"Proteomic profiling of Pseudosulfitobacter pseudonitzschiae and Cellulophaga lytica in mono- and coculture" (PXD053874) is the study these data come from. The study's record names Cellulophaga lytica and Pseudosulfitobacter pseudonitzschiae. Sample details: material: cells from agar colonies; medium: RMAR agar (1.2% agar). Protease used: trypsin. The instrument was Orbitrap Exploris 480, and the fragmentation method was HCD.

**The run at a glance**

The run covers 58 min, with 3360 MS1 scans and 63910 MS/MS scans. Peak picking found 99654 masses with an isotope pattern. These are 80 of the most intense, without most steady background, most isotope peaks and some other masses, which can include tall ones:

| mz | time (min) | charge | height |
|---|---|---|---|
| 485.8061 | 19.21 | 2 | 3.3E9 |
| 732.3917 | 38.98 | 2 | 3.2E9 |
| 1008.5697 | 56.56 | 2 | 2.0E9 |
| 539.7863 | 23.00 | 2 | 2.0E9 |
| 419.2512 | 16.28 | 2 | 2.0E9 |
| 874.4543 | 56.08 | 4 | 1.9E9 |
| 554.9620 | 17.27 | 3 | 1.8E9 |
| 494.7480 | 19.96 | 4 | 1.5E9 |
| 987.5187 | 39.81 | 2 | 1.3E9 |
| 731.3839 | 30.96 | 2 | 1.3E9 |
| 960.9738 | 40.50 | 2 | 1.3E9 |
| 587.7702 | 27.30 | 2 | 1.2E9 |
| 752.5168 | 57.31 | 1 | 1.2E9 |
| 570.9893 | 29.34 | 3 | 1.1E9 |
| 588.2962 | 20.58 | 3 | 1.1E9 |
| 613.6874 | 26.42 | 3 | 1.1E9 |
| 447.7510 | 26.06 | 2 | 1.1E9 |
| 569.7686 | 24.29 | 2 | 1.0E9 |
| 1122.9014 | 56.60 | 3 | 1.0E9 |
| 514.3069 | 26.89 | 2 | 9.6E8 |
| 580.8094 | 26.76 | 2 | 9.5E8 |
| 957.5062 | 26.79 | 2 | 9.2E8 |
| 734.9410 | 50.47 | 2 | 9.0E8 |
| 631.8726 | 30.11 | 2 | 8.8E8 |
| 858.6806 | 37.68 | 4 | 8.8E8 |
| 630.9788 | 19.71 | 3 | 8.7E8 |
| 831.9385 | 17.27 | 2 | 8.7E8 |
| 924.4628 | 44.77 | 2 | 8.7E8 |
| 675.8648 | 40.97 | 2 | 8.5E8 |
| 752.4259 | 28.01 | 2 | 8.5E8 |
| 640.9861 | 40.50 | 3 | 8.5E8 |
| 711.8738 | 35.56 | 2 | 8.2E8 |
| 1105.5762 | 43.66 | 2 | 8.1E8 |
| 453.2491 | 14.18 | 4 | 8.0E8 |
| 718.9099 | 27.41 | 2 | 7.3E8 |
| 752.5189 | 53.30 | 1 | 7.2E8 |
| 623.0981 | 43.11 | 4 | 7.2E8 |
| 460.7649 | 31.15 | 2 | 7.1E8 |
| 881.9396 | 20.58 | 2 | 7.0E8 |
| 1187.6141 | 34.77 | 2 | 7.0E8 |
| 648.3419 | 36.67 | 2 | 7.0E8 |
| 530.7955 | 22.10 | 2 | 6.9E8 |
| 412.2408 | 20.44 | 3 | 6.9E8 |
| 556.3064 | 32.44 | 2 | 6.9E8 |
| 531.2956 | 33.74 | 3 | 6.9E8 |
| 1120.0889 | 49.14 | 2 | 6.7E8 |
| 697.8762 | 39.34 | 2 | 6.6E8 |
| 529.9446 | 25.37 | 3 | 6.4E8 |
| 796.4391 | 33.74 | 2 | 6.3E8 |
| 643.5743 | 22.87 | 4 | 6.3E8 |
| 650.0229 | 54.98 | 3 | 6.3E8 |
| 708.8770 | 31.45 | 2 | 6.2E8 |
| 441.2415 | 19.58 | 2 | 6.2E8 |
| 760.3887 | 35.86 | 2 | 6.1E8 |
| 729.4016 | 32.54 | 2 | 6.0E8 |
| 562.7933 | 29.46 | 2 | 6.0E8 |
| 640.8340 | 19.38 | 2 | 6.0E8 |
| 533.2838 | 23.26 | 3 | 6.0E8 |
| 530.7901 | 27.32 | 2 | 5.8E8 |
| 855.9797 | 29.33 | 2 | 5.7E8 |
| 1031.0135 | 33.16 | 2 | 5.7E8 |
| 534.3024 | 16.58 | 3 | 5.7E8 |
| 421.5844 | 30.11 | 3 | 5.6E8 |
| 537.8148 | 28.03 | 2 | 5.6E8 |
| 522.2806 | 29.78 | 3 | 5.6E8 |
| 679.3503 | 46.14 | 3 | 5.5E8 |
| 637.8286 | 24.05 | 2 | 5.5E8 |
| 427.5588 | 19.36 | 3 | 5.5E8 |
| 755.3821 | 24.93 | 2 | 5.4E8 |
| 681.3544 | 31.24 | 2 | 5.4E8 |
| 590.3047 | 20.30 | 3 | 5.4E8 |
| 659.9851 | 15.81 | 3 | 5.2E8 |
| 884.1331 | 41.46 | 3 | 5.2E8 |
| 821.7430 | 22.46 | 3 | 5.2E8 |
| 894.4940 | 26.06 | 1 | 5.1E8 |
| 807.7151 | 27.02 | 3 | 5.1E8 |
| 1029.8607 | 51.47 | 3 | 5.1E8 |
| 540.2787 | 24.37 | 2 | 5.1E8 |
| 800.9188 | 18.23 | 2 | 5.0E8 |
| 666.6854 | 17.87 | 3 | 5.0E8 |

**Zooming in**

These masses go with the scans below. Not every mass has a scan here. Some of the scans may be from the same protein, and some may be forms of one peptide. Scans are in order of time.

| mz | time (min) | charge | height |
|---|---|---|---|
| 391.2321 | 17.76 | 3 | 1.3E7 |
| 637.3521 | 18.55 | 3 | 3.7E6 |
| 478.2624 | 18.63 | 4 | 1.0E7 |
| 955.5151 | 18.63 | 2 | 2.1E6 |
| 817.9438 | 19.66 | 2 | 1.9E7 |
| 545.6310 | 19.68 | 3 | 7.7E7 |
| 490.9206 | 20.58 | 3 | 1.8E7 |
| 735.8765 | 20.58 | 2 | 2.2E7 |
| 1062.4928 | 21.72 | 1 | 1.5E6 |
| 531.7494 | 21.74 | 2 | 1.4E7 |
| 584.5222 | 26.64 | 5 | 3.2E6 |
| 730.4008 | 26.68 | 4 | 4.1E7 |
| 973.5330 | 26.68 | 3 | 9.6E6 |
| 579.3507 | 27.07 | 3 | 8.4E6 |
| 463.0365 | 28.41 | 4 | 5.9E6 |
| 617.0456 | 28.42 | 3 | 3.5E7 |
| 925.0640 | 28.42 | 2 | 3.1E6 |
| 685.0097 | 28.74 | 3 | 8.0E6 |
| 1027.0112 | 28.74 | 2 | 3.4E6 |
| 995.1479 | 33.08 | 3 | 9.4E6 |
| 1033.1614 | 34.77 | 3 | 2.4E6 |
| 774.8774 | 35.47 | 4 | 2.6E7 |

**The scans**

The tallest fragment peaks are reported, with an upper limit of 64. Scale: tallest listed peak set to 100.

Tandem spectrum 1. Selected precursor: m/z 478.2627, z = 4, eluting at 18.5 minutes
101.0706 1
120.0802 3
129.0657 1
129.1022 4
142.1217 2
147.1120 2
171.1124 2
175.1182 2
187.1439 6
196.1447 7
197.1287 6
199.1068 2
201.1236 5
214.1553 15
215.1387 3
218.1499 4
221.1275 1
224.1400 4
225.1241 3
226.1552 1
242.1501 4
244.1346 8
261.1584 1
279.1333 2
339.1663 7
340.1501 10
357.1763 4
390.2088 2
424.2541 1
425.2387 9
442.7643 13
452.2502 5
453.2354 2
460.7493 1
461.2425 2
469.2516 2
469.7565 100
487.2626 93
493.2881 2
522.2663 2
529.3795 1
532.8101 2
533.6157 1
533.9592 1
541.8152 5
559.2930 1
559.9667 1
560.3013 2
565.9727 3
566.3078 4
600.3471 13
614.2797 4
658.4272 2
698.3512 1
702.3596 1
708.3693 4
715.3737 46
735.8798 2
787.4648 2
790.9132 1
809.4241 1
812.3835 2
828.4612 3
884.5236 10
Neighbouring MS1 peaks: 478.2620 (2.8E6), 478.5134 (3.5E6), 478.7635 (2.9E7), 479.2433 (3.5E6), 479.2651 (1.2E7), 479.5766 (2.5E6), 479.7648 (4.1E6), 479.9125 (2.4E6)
Call: ITPKGESDPTPEEKLLR
Estimated probability: 90%
Alternative assignments: none in contention
Peak annotations: 175.1182 -> y1+ | 187.1439 -> a2+ | 197.1287 -> b2-H2O+ | 215.1387 -> b2+ | 442.7643 -> y7++ | 493.2881 -> y8++ | 529.3795 -> y4+ | 532.8101 -> y9-H2O++ | 533.6157 -> y14+++ | 541.8152 -> y9++ | 565.9727 -> y15+++ | 566.3078 -> y15+++ 13C | 658.4272 -> y5+ | 698.3512 -> y12-H2O++ | 735.8798 -> y13++ | 787.4648 -> y6+ | 790.9132 -> y14-H2O++ | 884.5236 -> y7+
Probable co-eluting peptide: QIDIPTNR (2+), giving 242.1501 -> b2+ | 357.1763 -> b3+ | 390.2088 -> y3+ | 487.2626 -> y4+ | 600.3471 -> y5+ | 715.3737 -> y6+ | 828.4612 -> y7+

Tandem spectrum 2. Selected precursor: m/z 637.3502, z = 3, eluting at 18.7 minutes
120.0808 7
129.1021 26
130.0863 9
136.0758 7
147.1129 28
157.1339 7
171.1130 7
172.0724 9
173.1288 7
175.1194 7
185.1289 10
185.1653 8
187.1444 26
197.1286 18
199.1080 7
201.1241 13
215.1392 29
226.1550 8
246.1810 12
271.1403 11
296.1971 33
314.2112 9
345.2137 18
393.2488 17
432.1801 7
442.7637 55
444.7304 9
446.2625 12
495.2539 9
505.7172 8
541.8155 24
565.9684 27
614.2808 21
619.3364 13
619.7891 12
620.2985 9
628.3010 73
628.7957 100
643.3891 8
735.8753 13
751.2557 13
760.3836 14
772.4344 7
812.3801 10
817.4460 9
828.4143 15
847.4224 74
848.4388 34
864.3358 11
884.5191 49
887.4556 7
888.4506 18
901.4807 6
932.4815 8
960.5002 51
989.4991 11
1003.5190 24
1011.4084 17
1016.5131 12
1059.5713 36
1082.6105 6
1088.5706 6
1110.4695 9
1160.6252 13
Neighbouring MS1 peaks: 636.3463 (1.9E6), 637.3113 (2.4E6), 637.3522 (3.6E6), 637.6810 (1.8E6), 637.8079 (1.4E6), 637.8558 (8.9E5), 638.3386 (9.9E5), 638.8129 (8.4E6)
Same neutral mass as scan 1, at another charge and at about the same time. The peaks in common include scan 1's b2+, y1+, y7+, y7++, y9++, y13++ and y15+++.
Call: ITPKGESDPTPEEKLLR
Estimated probability: 90%
Alternative assignments: none in contention
Peak annotations: 175.1194 -> y1+ | 187.1444 -> a2+ | 197.1286 -> b2-H2O+ | 215.1392 -> b2+ | 442.7637 -> y7++ | 541.8155 -> y9++ | 565.9684 -> y15+++ | 614.2808 -> int PKGESD | 735.8753 -> y13++ | 828.4143 -> b8+ | 848.4388 -> y15++ | 884.5191 -> y7+ | 1082.6105 -> y9+

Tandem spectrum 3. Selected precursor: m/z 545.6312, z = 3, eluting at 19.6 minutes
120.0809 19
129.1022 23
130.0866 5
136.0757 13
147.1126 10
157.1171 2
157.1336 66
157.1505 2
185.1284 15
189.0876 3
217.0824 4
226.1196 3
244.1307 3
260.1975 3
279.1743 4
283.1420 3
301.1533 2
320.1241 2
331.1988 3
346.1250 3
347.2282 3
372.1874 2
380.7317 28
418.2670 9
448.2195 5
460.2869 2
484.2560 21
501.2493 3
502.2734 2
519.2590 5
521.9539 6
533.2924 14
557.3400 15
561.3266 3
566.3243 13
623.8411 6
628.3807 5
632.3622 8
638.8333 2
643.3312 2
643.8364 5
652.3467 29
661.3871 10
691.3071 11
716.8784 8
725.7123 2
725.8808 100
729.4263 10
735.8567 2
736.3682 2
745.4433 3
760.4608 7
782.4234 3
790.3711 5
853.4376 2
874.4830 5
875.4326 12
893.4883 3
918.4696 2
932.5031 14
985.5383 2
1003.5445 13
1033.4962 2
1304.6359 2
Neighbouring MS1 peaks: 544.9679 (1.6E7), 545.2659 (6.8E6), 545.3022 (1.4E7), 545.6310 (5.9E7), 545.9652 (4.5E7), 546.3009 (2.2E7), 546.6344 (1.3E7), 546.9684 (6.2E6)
Call: AIFGDKAGDVKDASLK
Estimated probability: 99%
Alternative assignments: none in contention
Peak annotations: 120.0809 -> F immonium | 129.1022 -> y1-H2O+ | 130.0866 -> y1-NH3+ | 147.1126 -> y1+ | 157.1336 -> a2+ | 185.1284 -> b2+ | 244.1307 -> int DK | 260.1975 -> y2+ | 301.1533 -> int GDK | 320.1241 -> int FGD | 331.1988 -> y6++ | 347.2282 -> y3+ | 372.1874 -> b8-NH3++ | 380.7317 -> y7++ | 418.2670 -> y4+ | 448.2195 -> int FGDK | 484.2560 -> y14+++ | 502.2734 -> y10++ | 521.9539 -> y15+++ | 533.2924 -> y5+ | 566.3243 -> y11++ | 623.8411 -> y12++ | 643.8364 -> y13-NH3++ | 652.3467 -> y13++ | 661.3871 -> y6+ | 716.8784 -> y14-H2O++ | 725.8808 -> y14++ | 736.3682 -> b15-NH3++ | 760.4608 -> y7+ | 782.4234 -> y15++ | 875.4326 -> b9+ | 932.5031 -> y9+ | 985.5383 -> y10-H2O+ | 1003.5445 -> y10+
Probable co-eluting peptide: TDELAAETIK (2+), giving 217.0824 -> b2+ | 346.1250 -> b3+ | 561.3266 -> y5+ | 632.3622 -> y6+ | 745.4433 -> y7+ | 874.4830 -> y8+

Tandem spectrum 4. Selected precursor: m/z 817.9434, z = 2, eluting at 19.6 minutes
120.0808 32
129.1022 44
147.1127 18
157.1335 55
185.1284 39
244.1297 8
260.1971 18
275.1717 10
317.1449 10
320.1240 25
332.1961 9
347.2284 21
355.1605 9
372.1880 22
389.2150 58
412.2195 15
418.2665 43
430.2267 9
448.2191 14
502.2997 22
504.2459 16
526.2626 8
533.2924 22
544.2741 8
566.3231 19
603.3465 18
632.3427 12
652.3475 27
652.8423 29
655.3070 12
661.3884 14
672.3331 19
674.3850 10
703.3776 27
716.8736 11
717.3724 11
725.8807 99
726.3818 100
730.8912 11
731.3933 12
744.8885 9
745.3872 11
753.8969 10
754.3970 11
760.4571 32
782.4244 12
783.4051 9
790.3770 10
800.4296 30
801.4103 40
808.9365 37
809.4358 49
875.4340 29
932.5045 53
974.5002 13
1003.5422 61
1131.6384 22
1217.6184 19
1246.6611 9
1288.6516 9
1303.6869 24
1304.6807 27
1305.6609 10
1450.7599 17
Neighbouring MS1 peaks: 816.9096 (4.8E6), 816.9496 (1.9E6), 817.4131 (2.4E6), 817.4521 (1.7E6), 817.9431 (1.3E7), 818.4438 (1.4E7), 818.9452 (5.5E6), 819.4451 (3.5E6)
The same neutral mass as scan 3, at another charge and at about the same time. Shared peaks include scan 3's y6+, y7+, y9+, y10+, y11++, y13++, y14++ and y15++.
Call: AIFGDKAGDVKDASLK
Estimated probability: 99%
Alternative assignments: none in contention
Peak annotations: 120.0808 -> F immonium | 129.1022 -> y1-H2O+ | 147.1127 -> y1+ | 157.1335 -> a2+ | 185.1284 -> b2+ | 244.1297 -> int DK | 260.1971 -> y2+ | 320.1240 -> int FGD | 332.1961 -> b3+ | 347.2284 -> y3+ | 372.1880 -> b8-NH3++ | 389.2150 -> b4+ | 418.2665 -> y4+ | 448.2191 -> int FGDK | 504.2459 -> b5+ | 533.2924 -> y5+ | 566.3231 -> y11++ | 632.3427 -> b6+ | 652.3475 -> y13++ | 661.3884 -> y6+ | 703.3776 -> b7+ | 716.8736 -> y14-H2O++ | 717.3724 -> y14-NH3++ | 725.8807 -> y14++ | 726.3818 -> y14++ 13C | 744.8885 -> b15++ | 745.3872 -> b15++ 13C | 760.4571 -> y7+ | 782.4244 -> y15++ | 808.9365 -> parent-H2O++ | 809.4358 -> parent-NH3++ | 875.4340 -> b9+ | 932.5045 -> y9+ | 974.5002 -> b10+ | 1003.5422 -> y10+ | 1131.6384 -> y11+ | 1217.6184 -> b12+ | 1246.6611 -> y12+ | 1288.6516 -> b13+ | 1303.6869 -> y13+ | 1304.6807 -> y13+ 13C | 1450.7599 -> y14+

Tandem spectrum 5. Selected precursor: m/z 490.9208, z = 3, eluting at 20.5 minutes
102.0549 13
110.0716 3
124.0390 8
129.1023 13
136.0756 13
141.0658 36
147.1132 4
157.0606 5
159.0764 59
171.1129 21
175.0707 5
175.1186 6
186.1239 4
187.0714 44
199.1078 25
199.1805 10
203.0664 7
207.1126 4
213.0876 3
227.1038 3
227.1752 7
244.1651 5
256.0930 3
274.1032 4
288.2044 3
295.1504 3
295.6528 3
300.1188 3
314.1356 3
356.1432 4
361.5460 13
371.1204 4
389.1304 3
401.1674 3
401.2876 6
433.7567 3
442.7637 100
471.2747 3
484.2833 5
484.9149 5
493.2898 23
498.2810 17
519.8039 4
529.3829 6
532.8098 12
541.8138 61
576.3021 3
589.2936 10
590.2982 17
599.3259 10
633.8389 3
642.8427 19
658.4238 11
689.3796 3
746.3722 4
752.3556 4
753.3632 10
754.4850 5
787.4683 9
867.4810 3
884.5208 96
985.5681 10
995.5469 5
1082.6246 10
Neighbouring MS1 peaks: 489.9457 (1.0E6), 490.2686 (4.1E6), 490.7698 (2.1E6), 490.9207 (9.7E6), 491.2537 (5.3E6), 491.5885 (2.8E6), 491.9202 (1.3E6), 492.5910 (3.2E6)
Compared with scan 1, this peptide measures about 439.28 Da lighter. Recurring here: that scan's y1+, y4+, y5+, y6+, y7+, y7++, y8++ and y9++.
Call: GESDPTPEEKLLR
Estimated probability: 99%
Alternative assignments: none in contention
Peak annotations: 102.0549 -> E immonium | 159.0764 -> a2+ | 171.1129 -> int PT-CO | 175.0707 -> int SD-CO | 175.1186 -> y1+ | 187.0714 -> b2+ | 199.1078 -> int PT | 199.1805 -> int LL-CO | 203.0664 -> int SD | 213.0876 -> int DP | 227.1038 -> int PE | 227.1752 -> int LL | 256.0930 -> b3-H2O+ | 274.1032 -> b3+ | 288.2044 -> y2+ | 300.1188 -> int SDP | 314.1356 -> int DPT | 356.1432 -> int PEE | 371.1204 -> b4-H2O+ | 389.1304 -> b4+ | 401.1674 -> int SDPT | 401.2876 -> y3+ | 433.7567 -> y7-H2O++ | 442.7637 -> y7++ | 484.2833 -> y8-H2O++ | 484.9149 -> parent-H2O+++ | 493.2898 -> y8++ | 529.3829 -> y4+ | 532.8098 -> y9-H2O++ | 541.8138 -> y9++ | 599.3259 -> y10++ | 633.8389 -> y11-H2O++ | 642.8427 -> y11++ | 658.4238 -> y5+ | 787.4683 -> y6+ | 884.5208 -> y7+ | 985.5681 -> y8+ | 1082.6246 -> y9+

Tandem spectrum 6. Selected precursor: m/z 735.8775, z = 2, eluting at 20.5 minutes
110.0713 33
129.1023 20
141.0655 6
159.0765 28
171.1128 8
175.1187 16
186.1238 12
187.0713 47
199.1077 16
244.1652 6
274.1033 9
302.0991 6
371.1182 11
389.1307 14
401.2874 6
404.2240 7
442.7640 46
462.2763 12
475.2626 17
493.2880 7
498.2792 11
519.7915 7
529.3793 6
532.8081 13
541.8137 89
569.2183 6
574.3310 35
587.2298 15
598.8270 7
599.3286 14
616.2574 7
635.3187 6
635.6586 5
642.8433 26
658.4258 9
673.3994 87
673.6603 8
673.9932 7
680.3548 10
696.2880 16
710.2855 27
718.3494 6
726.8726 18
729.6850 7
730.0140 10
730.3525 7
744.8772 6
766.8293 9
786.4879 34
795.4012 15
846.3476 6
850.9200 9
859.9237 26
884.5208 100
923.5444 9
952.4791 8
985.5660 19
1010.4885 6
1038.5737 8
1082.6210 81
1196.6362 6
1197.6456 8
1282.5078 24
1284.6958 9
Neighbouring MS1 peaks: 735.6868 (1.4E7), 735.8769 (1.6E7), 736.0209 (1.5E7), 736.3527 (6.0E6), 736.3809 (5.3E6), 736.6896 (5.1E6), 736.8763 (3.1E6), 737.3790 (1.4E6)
The same neutral mass as scan 5, at another charge and at about the same time. The peaks in common include scan 5's y7+, y7++, y8+, y8++, y9+, y9++, y10++ and y11++.
Call: GESDPTPEEKLLR
Estimated probability: 99%
Alternative assignments: none in contention
Peak annotations: 159.0765 -> a2+ | 171.1128 -> int PT-CO | 175.1187 -> y1+ | 187.0713 -> b2+ | 199.1077 -> int PT | 274.1033 -> b3+ | 371.1182 -> b4-H2O+ | 389.1307 -> b4+ | 401.2874 -> y3+ | 442.7640 -> y7++ | 493.2880 -> y8++ | 529.3793 -> y4+ | 532.8081 -> y9-H2O++ | 541.8137 -> y9++ | 569.2183 -> b6-H2O+ | 587.2298 -> b6+ | 599.3286 -> y10++ | 642.8433 -> y11++ | 658.4258 -> y5+ | 726.8726 -> parent-H2O++ | 884.5208 -> y7+ | 985.5660 -> y8+ | 1082.6210 -> y9+ | 1197.6456 -> y10+
Probable co-eluting peptide: DADGKETEYSADHIVVATGAR (3+), giving 302.0991 -> b3+ | 404.2240 -> y4+ | 475.2626 -> y5+ | 574.3310 -> y6+ | 616.2574 -> b6+ | 673.3994 -> y7+ | 786.4879 -> y8+ | 846.3476 -> b8+ | 923.5444 -> y9+ | 1038.5737 -> y10+ | 1196.6362 -> y12+ | 1282.5078 -> b12+

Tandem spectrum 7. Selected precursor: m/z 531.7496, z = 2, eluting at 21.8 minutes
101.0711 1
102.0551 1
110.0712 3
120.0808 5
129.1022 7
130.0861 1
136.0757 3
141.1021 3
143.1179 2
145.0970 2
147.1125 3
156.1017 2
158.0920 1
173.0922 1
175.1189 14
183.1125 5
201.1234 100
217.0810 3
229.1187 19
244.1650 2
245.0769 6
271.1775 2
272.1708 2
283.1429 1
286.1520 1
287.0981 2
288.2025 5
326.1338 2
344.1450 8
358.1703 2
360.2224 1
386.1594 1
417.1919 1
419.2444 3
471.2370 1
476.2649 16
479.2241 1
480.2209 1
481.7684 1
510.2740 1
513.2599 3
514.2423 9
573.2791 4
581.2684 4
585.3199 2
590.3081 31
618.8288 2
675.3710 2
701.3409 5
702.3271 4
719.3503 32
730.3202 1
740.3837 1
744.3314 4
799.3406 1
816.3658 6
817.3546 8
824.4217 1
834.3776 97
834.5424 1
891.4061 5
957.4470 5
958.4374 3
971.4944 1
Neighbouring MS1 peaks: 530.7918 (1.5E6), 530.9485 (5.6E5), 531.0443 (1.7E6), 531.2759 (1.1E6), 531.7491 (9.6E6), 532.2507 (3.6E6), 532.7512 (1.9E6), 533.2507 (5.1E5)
Call: DLDENGMIR
Estimated probability: 99%
Alternative assignments: none in contention
Peak annotations: 102.0551 -> E immonium | 158.0920 -> y1-NH3+ | 175.1189 -> y1+ | 201.1234 -> a2+ | 217.0810 -> int DE-CO | 229.1187 -> b2+ | 245.0769 -> int DE | 271.1775 -> y2-NH3+ | 288.2025 -> y2+ | 326.1338 -> b3-H2O+ | 344.1450 -> b3+ | 419.2444 -> y3+ | 476.2649 -> y4+ | 573.2791 -> y5-NH3+ | 590.3081 -> y5+ | 701.3409 -> y6-H2O+ | 702.3271 -> y6-NH3+ | 719.3503 -> y6+ | 816.3658 -> y7-H2O+ | 817.3546 -> y7-NH3+ | 834.3776 -> y7+

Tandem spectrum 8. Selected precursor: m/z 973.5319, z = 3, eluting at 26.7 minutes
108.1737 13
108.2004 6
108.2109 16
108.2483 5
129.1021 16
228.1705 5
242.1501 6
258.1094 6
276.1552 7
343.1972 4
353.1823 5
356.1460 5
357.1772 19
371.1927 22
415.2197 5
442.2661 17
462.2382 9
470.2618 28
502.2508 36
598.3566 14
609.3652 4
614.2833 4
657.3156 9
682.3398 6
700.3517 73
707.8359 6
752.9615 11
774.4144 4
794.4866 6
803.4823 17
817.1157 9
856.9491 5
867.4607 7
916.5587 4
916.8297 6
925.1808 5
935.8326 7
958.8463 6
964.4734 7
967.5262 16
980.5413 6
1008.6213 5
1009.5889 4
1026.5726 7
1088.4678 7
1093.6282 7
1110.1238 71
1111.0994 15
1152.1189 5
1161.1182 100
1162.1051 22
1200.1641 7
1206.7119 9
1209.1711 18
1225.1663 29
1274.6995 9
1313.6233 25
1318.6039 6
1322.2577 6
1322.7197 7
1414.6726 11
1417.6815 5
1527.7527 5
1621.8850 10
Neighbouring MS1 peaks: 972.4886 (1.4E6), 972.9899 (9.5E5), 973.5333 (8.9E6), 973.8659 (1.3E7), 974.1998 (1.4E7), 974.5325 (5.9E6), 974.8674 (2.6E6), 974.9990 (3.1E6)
Call: IGAEVKPGDILIGKITPKGESDPTPEEK
Estimated probability: 99%
Alternative assignments: none in contention
Peak annotations: 129.1021 -> y1-H2O+ | 228.1705 -> int VK | 242.1501 -> b3+ | 258.1094 -> int GAE | 276.1552 -> y2+ | 343.1972 -> a4+ | 353.1823 -> b4-H2O+ | 356.1460 -> int PEE | 357.1772 -> int GAEV | 371.1927 -> b4+ | 442.2661 -> a5+ | 470.2618 -> b5+ | 502.2508 -> y4+ | 598.3566 -> b6+ | 609.3652 -> int PGDILI | 614.2833 -> int PKGESD | 657.3156 -> y12++ | 682.3398 -> y6-H2O+ | 700.3517 -> y6+ | 707.8359 -> y13++ | 752.9615 -> b15++ | 803.4823 -> b16++ | 867.4607 -> b9+ | 916.8297 -> y26+++ | 935.8326 -> y27+++ | 967.5262 -> parent-H2O+++ | 980.5413 -> b10+ | 1026.5726 -> y19++ | 1088.4678 -> y10+ | 1093.6282 -> b11+ | 1110.1238 -> b22++ | 1152.1189 -> y22-H2O++ | 1161.1182 -> y22++ | 1200.1641 -> b24-H2O++ | 1206.7119 -> b12+ | 1209.1711 -> b24++ | 1225.1663 -> y23++ | 1274.6995 -> y24++ | 1313.6233 -> y12+ | 1414.6726 -> y13+ | 1527.7527 -> y14+

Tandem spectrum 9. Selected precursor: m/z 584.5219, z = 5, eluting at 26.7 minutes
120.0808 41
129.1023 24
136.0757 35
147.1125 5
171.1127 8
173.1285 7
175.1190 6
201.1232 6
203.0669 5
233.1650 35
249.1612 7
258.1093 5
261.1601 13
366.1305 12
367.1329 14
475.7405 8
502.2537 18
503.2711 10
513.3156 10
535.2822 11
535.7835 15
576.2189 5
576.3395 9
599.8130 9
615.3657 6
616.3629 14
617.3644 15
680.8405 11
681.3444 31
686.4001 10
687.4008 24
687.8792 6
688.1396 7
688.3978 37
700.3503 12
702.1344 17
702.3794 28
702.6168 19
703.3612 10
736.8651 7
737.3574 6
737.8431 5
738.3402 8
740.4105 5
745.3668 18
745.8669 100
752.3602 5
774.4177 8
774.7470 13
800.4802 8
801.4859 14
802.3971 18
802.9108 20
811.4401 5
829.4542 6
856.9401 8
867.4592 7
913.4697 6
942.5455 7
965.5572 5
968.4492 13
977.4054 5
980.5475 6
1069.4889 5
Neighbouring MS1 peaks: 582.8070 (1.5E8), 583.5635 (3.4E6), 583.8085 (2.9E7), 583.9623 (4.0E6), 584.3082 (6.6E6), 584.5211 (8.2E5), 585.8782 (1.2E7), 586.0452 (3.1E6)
Same neutral mass as scan 8, at another charge and at about the same time. Recurring here: scan 8's b9+, b10+, y4+ and y6+.
Call: IGAEVKPGDILIGKITPKGESDPTPEEK
Estimated probability: 90%
Alternative assignments: none in contention
Peak annotations: 129.1023 -> y1-H2O+ | 147.1125 -> y1+ | 171.1127 -> b2+ | 502.2537 -> y4+ | 687.4008 -> b14-H2O++ | 700.3503 -> y6+ | 740.4105 -> b22+++ | 774.4177 -> y22+++ | 774.7470 -> y22+++ 13C | 856.9401 -> y16++ | 867.4592 -> b9+ | 913.4697 -> y17++ | 980.5475 -> b10+

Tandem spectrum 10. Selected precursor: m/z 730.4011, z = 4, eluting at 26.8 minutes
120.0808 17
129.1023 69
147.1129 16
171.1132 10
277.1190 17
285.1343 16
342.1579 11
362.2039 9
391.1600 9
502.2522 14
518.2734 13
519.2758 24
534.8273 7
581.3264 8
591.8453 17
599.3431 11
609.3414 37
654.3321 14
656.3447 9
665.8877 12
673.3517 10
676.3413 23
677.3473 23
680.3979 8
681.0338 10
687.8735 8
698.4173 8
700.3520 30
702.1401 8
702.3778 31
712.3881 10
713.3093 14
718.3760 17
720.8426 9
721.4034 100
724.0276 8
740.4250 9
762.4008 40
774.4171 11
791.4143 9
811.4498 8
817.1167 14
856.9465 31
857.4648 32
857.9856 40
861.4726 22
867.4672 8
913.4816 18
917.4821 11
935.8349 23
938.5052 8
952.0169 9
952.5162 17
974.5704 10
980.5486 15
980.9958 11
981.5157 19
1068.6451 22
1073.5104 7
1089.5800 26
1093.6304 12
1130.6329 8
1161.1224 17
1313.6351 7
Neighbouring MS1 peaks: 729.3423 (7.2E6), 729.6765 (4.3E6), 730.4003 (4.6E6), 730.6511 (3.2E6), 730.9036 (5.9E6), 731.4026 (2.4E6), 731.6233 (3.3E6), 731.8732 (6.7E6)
The same neutral mass as scan 8, in a different charge state and at about the same time. Shared peaks include scan 8's b9+, b10+, b11+, y4+, y6+, y12+, y22++ and y27+++.
Call: IGAEVKPGDILIGKITPKGESDPTPEEK
Estimated probability: 90%
Alternative assignments: none in contention
Peak annotations: 129.1023 -> y1-H2O+ | 147.1129 -> y1+ | 171.1132 -> b2+ | 502.2522 -> y4+ | 581.3264 -> b6-NH3+ | 687.8735 -> y26++++ | 700.3520 -> y6+ | 740.4250 -> b22+++ | 774.4171 -> y22+++ | 817.1167 -> y23+++ | 856.9465 -> y16++ | 867.4672 -> b9+ | 913.4816 -> y17++ | 935.8349 -> y27+++ | 980.5486 -> b10+ | 1093.6304 -> b11+ | 1161.1224 -> y22++ | 1313.6351 -> y12+

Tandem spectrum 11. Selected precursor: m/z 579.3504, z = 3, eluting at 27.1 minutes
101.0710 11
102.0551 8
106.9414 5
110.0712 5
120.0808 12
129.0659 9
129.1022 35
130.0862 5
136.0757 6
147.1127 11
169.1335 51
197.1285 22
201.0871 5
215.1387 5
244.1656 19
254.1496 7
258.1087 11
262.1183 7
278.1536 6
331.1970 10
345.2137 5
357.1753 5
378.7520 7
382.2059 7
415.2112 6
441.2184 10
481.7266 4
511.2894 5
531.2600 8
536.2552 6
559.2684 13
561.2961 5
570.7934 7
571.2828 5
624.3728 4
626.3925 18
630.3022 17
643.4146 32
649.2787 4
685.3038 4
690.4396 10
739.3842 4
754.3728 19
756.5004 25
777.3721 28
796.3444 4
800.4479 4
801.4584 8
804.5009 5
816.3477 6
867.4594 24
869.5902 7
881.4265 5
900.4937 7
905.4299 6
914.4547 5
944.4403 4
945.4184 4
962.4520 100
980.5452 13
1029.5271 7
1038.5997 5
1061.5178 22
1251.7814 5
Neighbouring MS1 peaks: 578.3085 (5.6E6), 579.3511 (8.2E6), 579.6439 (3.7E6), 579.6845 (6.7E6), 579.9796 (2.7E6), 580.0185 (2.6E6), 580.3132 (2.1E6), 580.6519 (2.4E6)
Call: GAEVKPGDILIGKITPK
Estimated probability: 99%
Alternative assignments: none in contention
Peak annotations: 101.0710 -> a2+ | 102.0551 -> E immonium | 129.0659 -> b2+ | 129.1022 -> y1-H2O+ | 130.0862 -> y1-NH3+ | 147.1127 -> y1+ | 244.1656 -> y2+ | 258.1087 -> b3+ | 345.2137 -> y3+ | 357.1753 -> b4+ | 378.7520 -> y7++ | 626.3925 -> y12++ | 643.4146 -> y6+ | 690.4396 -> y13++ | 754.3728 -> b8+ | 756.5004 -> y7+ | 804.5009 -> y15++ | 867.4594 -> b9+ | 869.5902 -> y8+ | 980.5452 -> b10+ | 1251.7814 -> y12+

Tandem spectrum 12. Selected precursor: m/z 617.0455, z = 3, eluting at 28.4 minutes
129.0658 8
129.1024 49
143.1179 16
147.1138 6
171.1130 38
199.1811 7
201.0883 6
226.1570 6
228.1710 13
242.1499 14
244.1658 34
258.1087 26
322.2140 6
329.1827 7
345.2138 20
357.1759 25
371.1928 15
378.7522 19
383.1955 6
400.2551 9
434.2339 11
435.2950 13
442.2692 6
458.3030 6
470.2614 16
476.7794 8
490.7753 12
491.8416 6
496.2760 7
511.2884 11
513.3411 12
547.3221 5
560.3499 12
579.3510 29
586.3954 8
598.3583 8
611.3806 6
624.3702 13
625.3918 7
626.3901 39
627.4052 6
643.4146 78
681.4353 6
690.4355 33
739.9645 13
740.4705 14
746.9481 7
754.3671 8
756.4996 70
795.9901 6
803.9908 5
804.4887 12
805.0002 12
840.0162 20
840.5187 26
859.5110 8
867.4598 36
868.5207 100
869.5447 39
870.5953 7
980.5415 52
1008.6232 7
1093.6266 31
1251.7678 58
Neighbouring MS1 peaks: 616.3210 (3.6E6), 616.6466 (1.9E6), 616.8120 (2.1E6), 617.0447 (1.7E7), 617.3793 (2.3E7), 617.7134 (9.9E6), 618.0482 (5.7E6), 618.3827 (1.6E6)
Relative to scan 11, this peptide measures about 113.09 Da heavier. The peaks in common include scan 11's y3+, y6+, y7+, y7++, y12+, y12++, y13++ and y15++. Shifted by that mass: that scan's b2+ to 242.1499 (b3+ here), b3+ to 371.1928 (b4+ here), b4+ to 470.2614 (b5+ here), b8+ to 867.4598 (b9+ here), b9+ to 980.5415 (b10+ here).
Call: IGAEVKPGDILIGKITPK
Estimated probability: 99%
Alternative assignments: none in contention
Peak annotations: 129.0658 -> int GA | 129.1024 -> y1-H2O+ | 143.1179 -> a2+ | 147.1138 -> y1+ | 171.1130 -> b2+ | 201.0883 -> int AE | 226.1570 -> y2-H2O+ | 228.1710 -> int VK | 242.1499 -> b3+ | 244.1658 -> y2+ | 258.1087 -> int GAE | 322.2140 -> y6++ | 345.2138 -> y3+ | 357.1759 -> int GAEV | 371.1928 -> b4+ | 378.7522 -> y7++ | 383.1955 -> int PGDI | 400.2551 -> int GKIT | 434.2339 -> b9++ | 435.2950 -> y8++ | 442.2692 -> a5+ | 458.3030 -> y4+ | 470.2614 -> b5+ | 490.7753 -> b10++ | 491.8416 -> y9++ | 496.2760 -> int PGDIL | 547.3221 -> b11++ | 579.3510 -> y17+++ | 586.3954 -> y5+ | 598.3583 -> b6+ | 626.3901 -> y12++ | 643.4146 -> y6+ | 681.4353 -> y13-H2O++ | 690.4355 -> y13++ | 739.9645 -> y14++ | 740.4705 -> y14++ 13C | 756.4996 -> y7+ | 804.4887 -> y15++ | 840.0162 -> y16++ | 840.5187 -> y16++ 13C | 859.5110 -> y17-H2O++ | 867.4598 -> b9+ | 868.5207 -> y17++ | 980.5415 -> b10+ | 1093.6266 -> b11+ | 1251.7678 -> y12+

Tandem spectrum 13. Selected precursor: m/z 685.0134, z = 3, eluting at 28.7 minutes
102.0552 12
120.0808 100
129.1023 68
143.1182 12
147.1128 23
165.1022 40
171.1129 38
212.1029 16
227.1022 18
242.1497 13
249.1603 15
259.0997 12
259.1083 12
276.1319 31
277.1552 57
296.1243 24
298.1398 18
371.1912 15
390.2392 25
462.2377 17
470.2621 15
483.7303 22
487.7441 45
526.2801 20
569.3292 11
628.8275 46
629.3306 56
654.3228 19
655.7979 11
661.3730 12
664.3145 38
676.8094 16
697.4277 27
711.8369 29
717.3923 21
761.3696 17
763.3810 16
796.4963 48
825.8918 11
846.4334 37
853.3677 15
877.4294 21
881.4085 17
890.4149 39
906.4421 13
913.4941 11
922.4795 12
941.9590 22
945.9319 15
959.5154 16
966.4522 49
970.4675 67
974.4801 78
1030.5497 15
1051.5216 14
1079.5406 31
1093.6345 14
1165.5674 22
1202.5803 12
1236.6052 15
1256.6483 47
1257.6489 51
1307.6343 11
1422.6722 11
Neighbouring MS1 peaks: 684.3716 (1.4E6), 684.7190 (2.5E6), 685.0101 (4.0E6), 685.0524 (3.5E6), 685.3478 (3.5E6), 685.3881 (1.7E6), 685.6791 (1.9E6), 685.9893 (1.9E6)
Call: LGAEELTHDIPNVSEEATK
Estimated probability: 90%
Alternative assignments: none in contention
Peak annotations: 102.0552 -> E immonium | 129.1023 -> y1-H2O+ | 143.1182 -> a2+ | 147.1128 -> y1+ | 171.1129 -> b2+ | 242.1497 -> b3+ | 371.1912 -> b4+ | 483.7303 -> b9++ | 487.7441 -> y9++ | 664.3145 -> y6+ | 763.3810 -> y7+ | 877.4294 -> y8+ | 906.4421 -> y16++ | 941.9590 -> y17++ | 966.4522 -> b9+ | 970.4675 -> y18++ | 974.4801 -> y9+ | 1079.5406 -> b10+ | 1202.5803 -> y11+
Probable co-eluting peptide: FQEEVDAANENFAKWEK (3+), giving 276.1319 -> b2+ | 462.2377 -> y3+ | 922.4795 -> y7+ | 1051.5216 -> y8+ | 1165.5674 -> y9+ | 1236.6052 -> y10+ | 1307.6343 -> y11+ | 1422.6722 -> y12+

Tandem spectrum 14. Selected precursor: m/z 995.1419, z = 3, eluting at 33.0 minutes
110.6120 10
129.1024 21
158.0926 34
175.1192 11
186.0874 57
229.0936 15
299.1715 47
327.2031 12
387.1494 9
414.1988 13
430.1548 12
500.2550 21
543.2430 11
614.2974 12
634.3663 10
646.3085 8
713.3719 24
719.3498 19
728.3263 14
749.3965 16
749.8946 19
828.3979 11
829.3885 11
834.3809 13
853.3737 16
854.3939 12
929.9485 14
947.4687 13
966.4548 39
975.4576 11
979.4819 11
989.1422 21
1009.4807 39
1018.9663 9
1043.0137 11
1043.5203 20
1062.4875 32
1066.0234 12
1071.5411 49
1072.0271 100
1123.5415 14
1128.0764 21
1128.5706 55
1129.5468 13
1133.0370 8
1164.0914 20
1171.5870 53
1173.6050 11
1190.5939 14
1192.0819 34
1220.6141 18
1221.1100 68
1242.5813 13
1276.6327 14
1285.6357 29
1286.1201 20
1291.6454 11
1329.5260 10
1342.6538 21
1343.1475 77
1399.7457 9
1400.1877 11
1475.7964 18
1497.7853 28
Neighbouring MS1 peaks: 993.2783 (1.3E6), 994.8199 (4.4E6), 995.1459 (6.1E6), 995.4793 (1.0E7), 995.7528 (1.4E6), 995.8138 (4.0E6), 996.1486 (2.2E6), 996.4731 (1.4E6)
Against scan 7, this peptide measures about 1920.92 Da heavier. Recurring here: that scan's y1+, y6+ and y7+.
Call: GAEELTHDIPNVSEEATKDLDENGMIR
Estimated probability: 99%
Alternative assignments: none in contention
Peak annotations: 158.0926 -> y1-NH3+ | 175.1192 -> y1+ | 387.1494 -> b4+ | 646.3085 -> y11++ | 719.3498 -> y6+ | 834.3809 -> y7+ | 853.3737 -> b8+ | 854.3939 -> y15++ | 947.4687 -> y8+ | 966.4548 -> b9+ | 989.1422 -> parent-H2O+++ | 1009.4807 -> y18++ | 1018.9663 -> b19++ | 1062.4875 -> y9+ | 1066.0234 -> y19++ | 1123.5415 -> y20++ | 1133.0370 -> b21++ | 1190.5939 -> y10+ | 1192.0819 -> y21++ | 1242.5813 -> y22++ | 1276.6327 -> b12+ | 1291.6454 -> y11+

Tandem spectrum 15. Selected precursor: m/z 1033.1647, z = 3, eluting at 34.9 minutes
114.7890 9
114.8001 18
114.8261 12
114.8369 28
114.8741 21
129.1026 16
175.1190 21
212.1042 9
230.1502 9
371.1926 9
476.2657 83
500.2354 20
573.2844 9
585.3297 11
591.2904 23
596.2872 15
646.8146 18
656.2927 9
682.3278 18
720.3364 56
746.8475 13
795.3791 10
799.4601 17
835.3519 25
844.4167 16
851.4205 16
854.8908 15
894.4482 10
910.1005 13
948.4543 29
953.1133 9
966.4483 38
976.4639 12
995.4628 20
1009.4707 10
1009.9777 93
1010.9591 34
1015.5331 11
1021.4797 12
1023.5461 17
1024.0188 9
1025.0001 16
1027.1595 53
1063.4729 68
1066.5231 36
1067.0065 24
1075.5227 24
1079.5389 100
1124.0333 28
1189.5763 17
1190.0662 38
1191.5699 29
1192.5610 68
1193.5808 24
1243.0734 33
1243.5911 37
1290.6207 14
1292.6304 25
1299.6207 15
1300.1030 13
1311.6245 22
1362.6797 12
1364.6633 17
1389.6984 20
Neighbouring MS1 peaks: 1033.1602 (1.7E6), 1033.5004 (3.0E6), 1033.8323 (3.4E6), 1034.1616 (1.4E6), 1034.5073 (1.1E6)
Against scan 14, the neutral mass is about 114.07 Da heavier. Shared peaks include scan 14's y1+. Moved by the same mass, divided by the ion's charge: that scan's y7+ to 948.4543 (y8+ here), y18++ to 1066.5231 (y19++ here), y22++ to 1299.6207 (y23++ here).
Call: LGAEELTHDIPNVSEEATKDLDEN[Deamidated]GMIR
Estimated probability: 99%
Alternative assignments: none in contention
Peak annotations: 175.1190 -> y1+ | 212.1042 -> int PN | 230.1502 -> int TK | 371.1926 -> b4+ | 476.2657 -> y4+ | 500.2354 -> b5+ | 591.2904 -> y5+ | 596.2872 -> y10++ | 646.8146 -> y11++ | 656.2927 -> int PNVSEE | 682.3278 -> y12++ | 720.3364 -> y6+ | 746.8475 -> y13++ | 835.3519 -> y7+ | 851.4205 -> b8+ | 854.8908 -> y15++ | 948.4543 -> y8+ | 966.4483 -> b9+ | 976.4639 -> y26+++ | 995.4628 -> y27+++ | 1009.4707 -> b19-NH3++ | 1009.9777 -> y18++ | 1027.1595 -> parent-H2O+++ | 1063.4729 -> y9+ | 1066.5231 -> y19++ | 1067.0065 -> b20-NH3++ | 1075.5227 -> b20++ | 1079.5389 -> b10+ | 1124.0333 -> y20++ | 1189.5763 -> b22++ | 1191.5699 -> y10+ | 1192.5610 -> y21++ | 1243.0734 -> y22++ | 1290.6207 -> b12+ | 1292.6304 -> y11+ | 1299.6207 -> y23++ | 1311.6245 -> b24++ | 1389.6984 -> b13+

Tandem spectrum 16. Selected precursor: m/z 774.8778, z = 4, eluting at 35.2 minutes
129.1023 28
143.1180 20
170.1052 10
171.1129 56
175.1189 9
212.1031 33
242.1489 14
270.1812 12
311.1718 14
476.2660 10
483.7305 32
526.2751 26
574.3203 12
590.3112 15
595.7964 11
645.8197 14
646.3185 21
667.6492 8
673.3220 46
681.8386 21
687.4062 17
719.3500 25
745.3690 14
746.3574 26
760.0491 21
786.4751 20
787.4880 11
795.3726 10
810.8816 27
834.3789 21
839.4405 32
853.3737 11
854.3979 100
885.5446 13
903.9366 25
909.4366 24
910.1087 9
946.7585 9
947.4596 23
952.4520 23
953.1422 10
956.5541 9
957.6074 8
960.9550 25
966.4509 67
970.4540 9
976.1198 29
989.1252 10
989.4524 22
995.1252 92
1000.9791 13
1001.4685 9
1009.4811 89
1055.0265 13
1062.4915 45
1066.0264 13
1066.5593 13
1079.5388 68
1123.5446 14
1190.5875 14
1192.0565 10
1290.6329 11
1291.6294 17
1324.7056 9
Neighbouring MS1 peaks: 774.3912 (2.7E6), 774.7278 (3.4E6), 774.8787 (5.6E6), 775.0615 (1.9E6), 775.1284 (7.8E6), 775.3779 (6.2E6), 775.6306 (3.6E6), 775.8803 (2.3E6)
Against scan 15, this peptide measures about 0.99 Da lighter. The peaks in common include scan 15's b9+, b10+, b12+, y1+ and y4+. Shifted by that mass: that scan's y5+ to 590.3112, y6+ to 719.3500, y7+ to 834.3789, y8+ to 947.4596, y9+ to 1062.4915.
Call: LGAEELTHDIPNVSEEATKDLDENGMIR
Estimated probability: 99%
Alternative assignments: none in contention
Peak annotations: 143.1180 -> a2+ | 171.1129 -> b2+ | 175.1189 -> y1+ | 212.1031 -> int PN | 242.1489 -> b3+ | 311.1718 -> int PNV | 476.2660 -> y4+ | 483.7305 -> b9++ | 590.3112 -> y5+ | 595.7964 -> y10++ | 645.8197 -> b12++ | 646.3185 -> y11++ | 673.3220 -> y18+++ | 681.8386 -> y12++ | 719.3500 -> y6+ | 746.3574 -> y13++ | 810.8816 -> y14++ | 834.3789 -> y7+ | 854.3979 -> y15++ | 903.9366 -> y16++ | 909.4366 -> y24+++ | 947.4596 -> y8+ | 952.4520 -> y25+++ | 960.9550 -> y17++ | 966.4509 -> b9+ | 976.1198 -> y26+++ | 1009.4811 -> y18++ | 1062.4915 -> y9+ | 1066.0264 -> y19++ | 1079.5388 -> b10+ | 1123.5446 -> y20++ | 1190.5875 -> y10+ | 1192.0565 -> y21++ | 1290.6329 -> b12+ | 1291.6294 -> y11+

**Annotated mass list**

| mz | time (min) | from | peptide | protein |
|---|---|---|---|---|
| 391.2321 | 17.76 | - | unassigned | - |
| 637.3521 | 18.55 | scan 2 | ITPKGESDPTPEEKLLR | rpoB |
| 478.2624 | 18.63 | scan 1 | ITPKGESDPTPEEKLLR | rpoB |
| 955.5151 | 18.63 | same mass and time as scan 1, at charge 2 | ITPKGESDPTPEEKLLR | rpoB |
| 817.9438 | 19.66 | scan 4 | AIFGDKAGDVKDASLK | rpoB |
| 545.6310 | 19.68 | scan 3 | AIFGDKAGDVKDASLK | rpoB |
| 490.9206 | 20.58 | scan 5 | GESDPTPEEKLLR | rpoB |
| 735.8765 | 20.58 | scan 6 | GESDPTPEEKLLR | rpoB |
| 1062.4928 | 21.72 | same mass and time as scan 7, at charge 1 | DLDENGMIR | rpoB |
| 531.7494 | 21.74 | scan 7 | DLDENGMIR | rpoB |
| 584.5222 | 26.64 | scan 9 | IGAEVKPGDILIGKITPKGESDPTPEEK | rpoB |
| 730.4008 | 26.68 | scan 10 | IGAEVKPGDILIGKITPKGESDPTPEEK | rpoB |
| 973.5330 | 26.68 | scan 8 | IGAEVKPGDILIGKITPKGESDPTPEEK | rpoB |
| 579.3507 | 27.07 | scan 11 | GAEVKPGDILIGKITPK | rpoB |
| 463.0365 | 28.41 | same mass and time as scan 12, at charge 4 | IGAEVKPGDILIGKITPK | rpoB |
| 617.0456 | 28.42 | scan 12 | IGAEVKPGDILIGKITPK | rpoB |
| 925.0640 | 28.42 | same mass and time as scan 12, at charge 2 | IGAEVKPGDILIGKITPK | rpoB |
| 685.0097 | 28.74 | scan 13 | LGAEELTHDIPNVSEEATK | rpoB |
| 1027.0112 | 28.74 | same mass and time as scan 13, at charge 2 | LGAEELTHDIPNVSEEATK | rpoB |
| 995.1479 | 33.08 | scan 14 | GAEELTHDIPNVSEEATKDLDENGMIR | rpoB |
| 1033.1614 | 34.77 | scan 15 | LGAEELTHDIPNVSEEATKDLDEN[Deamidated]GMIR | rpoB |
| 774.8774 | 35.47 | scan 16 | LGAEELTHDIPNVSEEATKDLDENGMIR | rpoB |

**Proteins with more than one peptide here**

- Scans 1, 2, 3, 4, 5, 6, 7, 8, 9, 10, 11, 12, 13, 14, 15 and 16: 10 peptides of DNA-directed RNA polymerase subunit beta (rpoB, F0RA30). These scans cover residues 809-883 of its 1269 residues.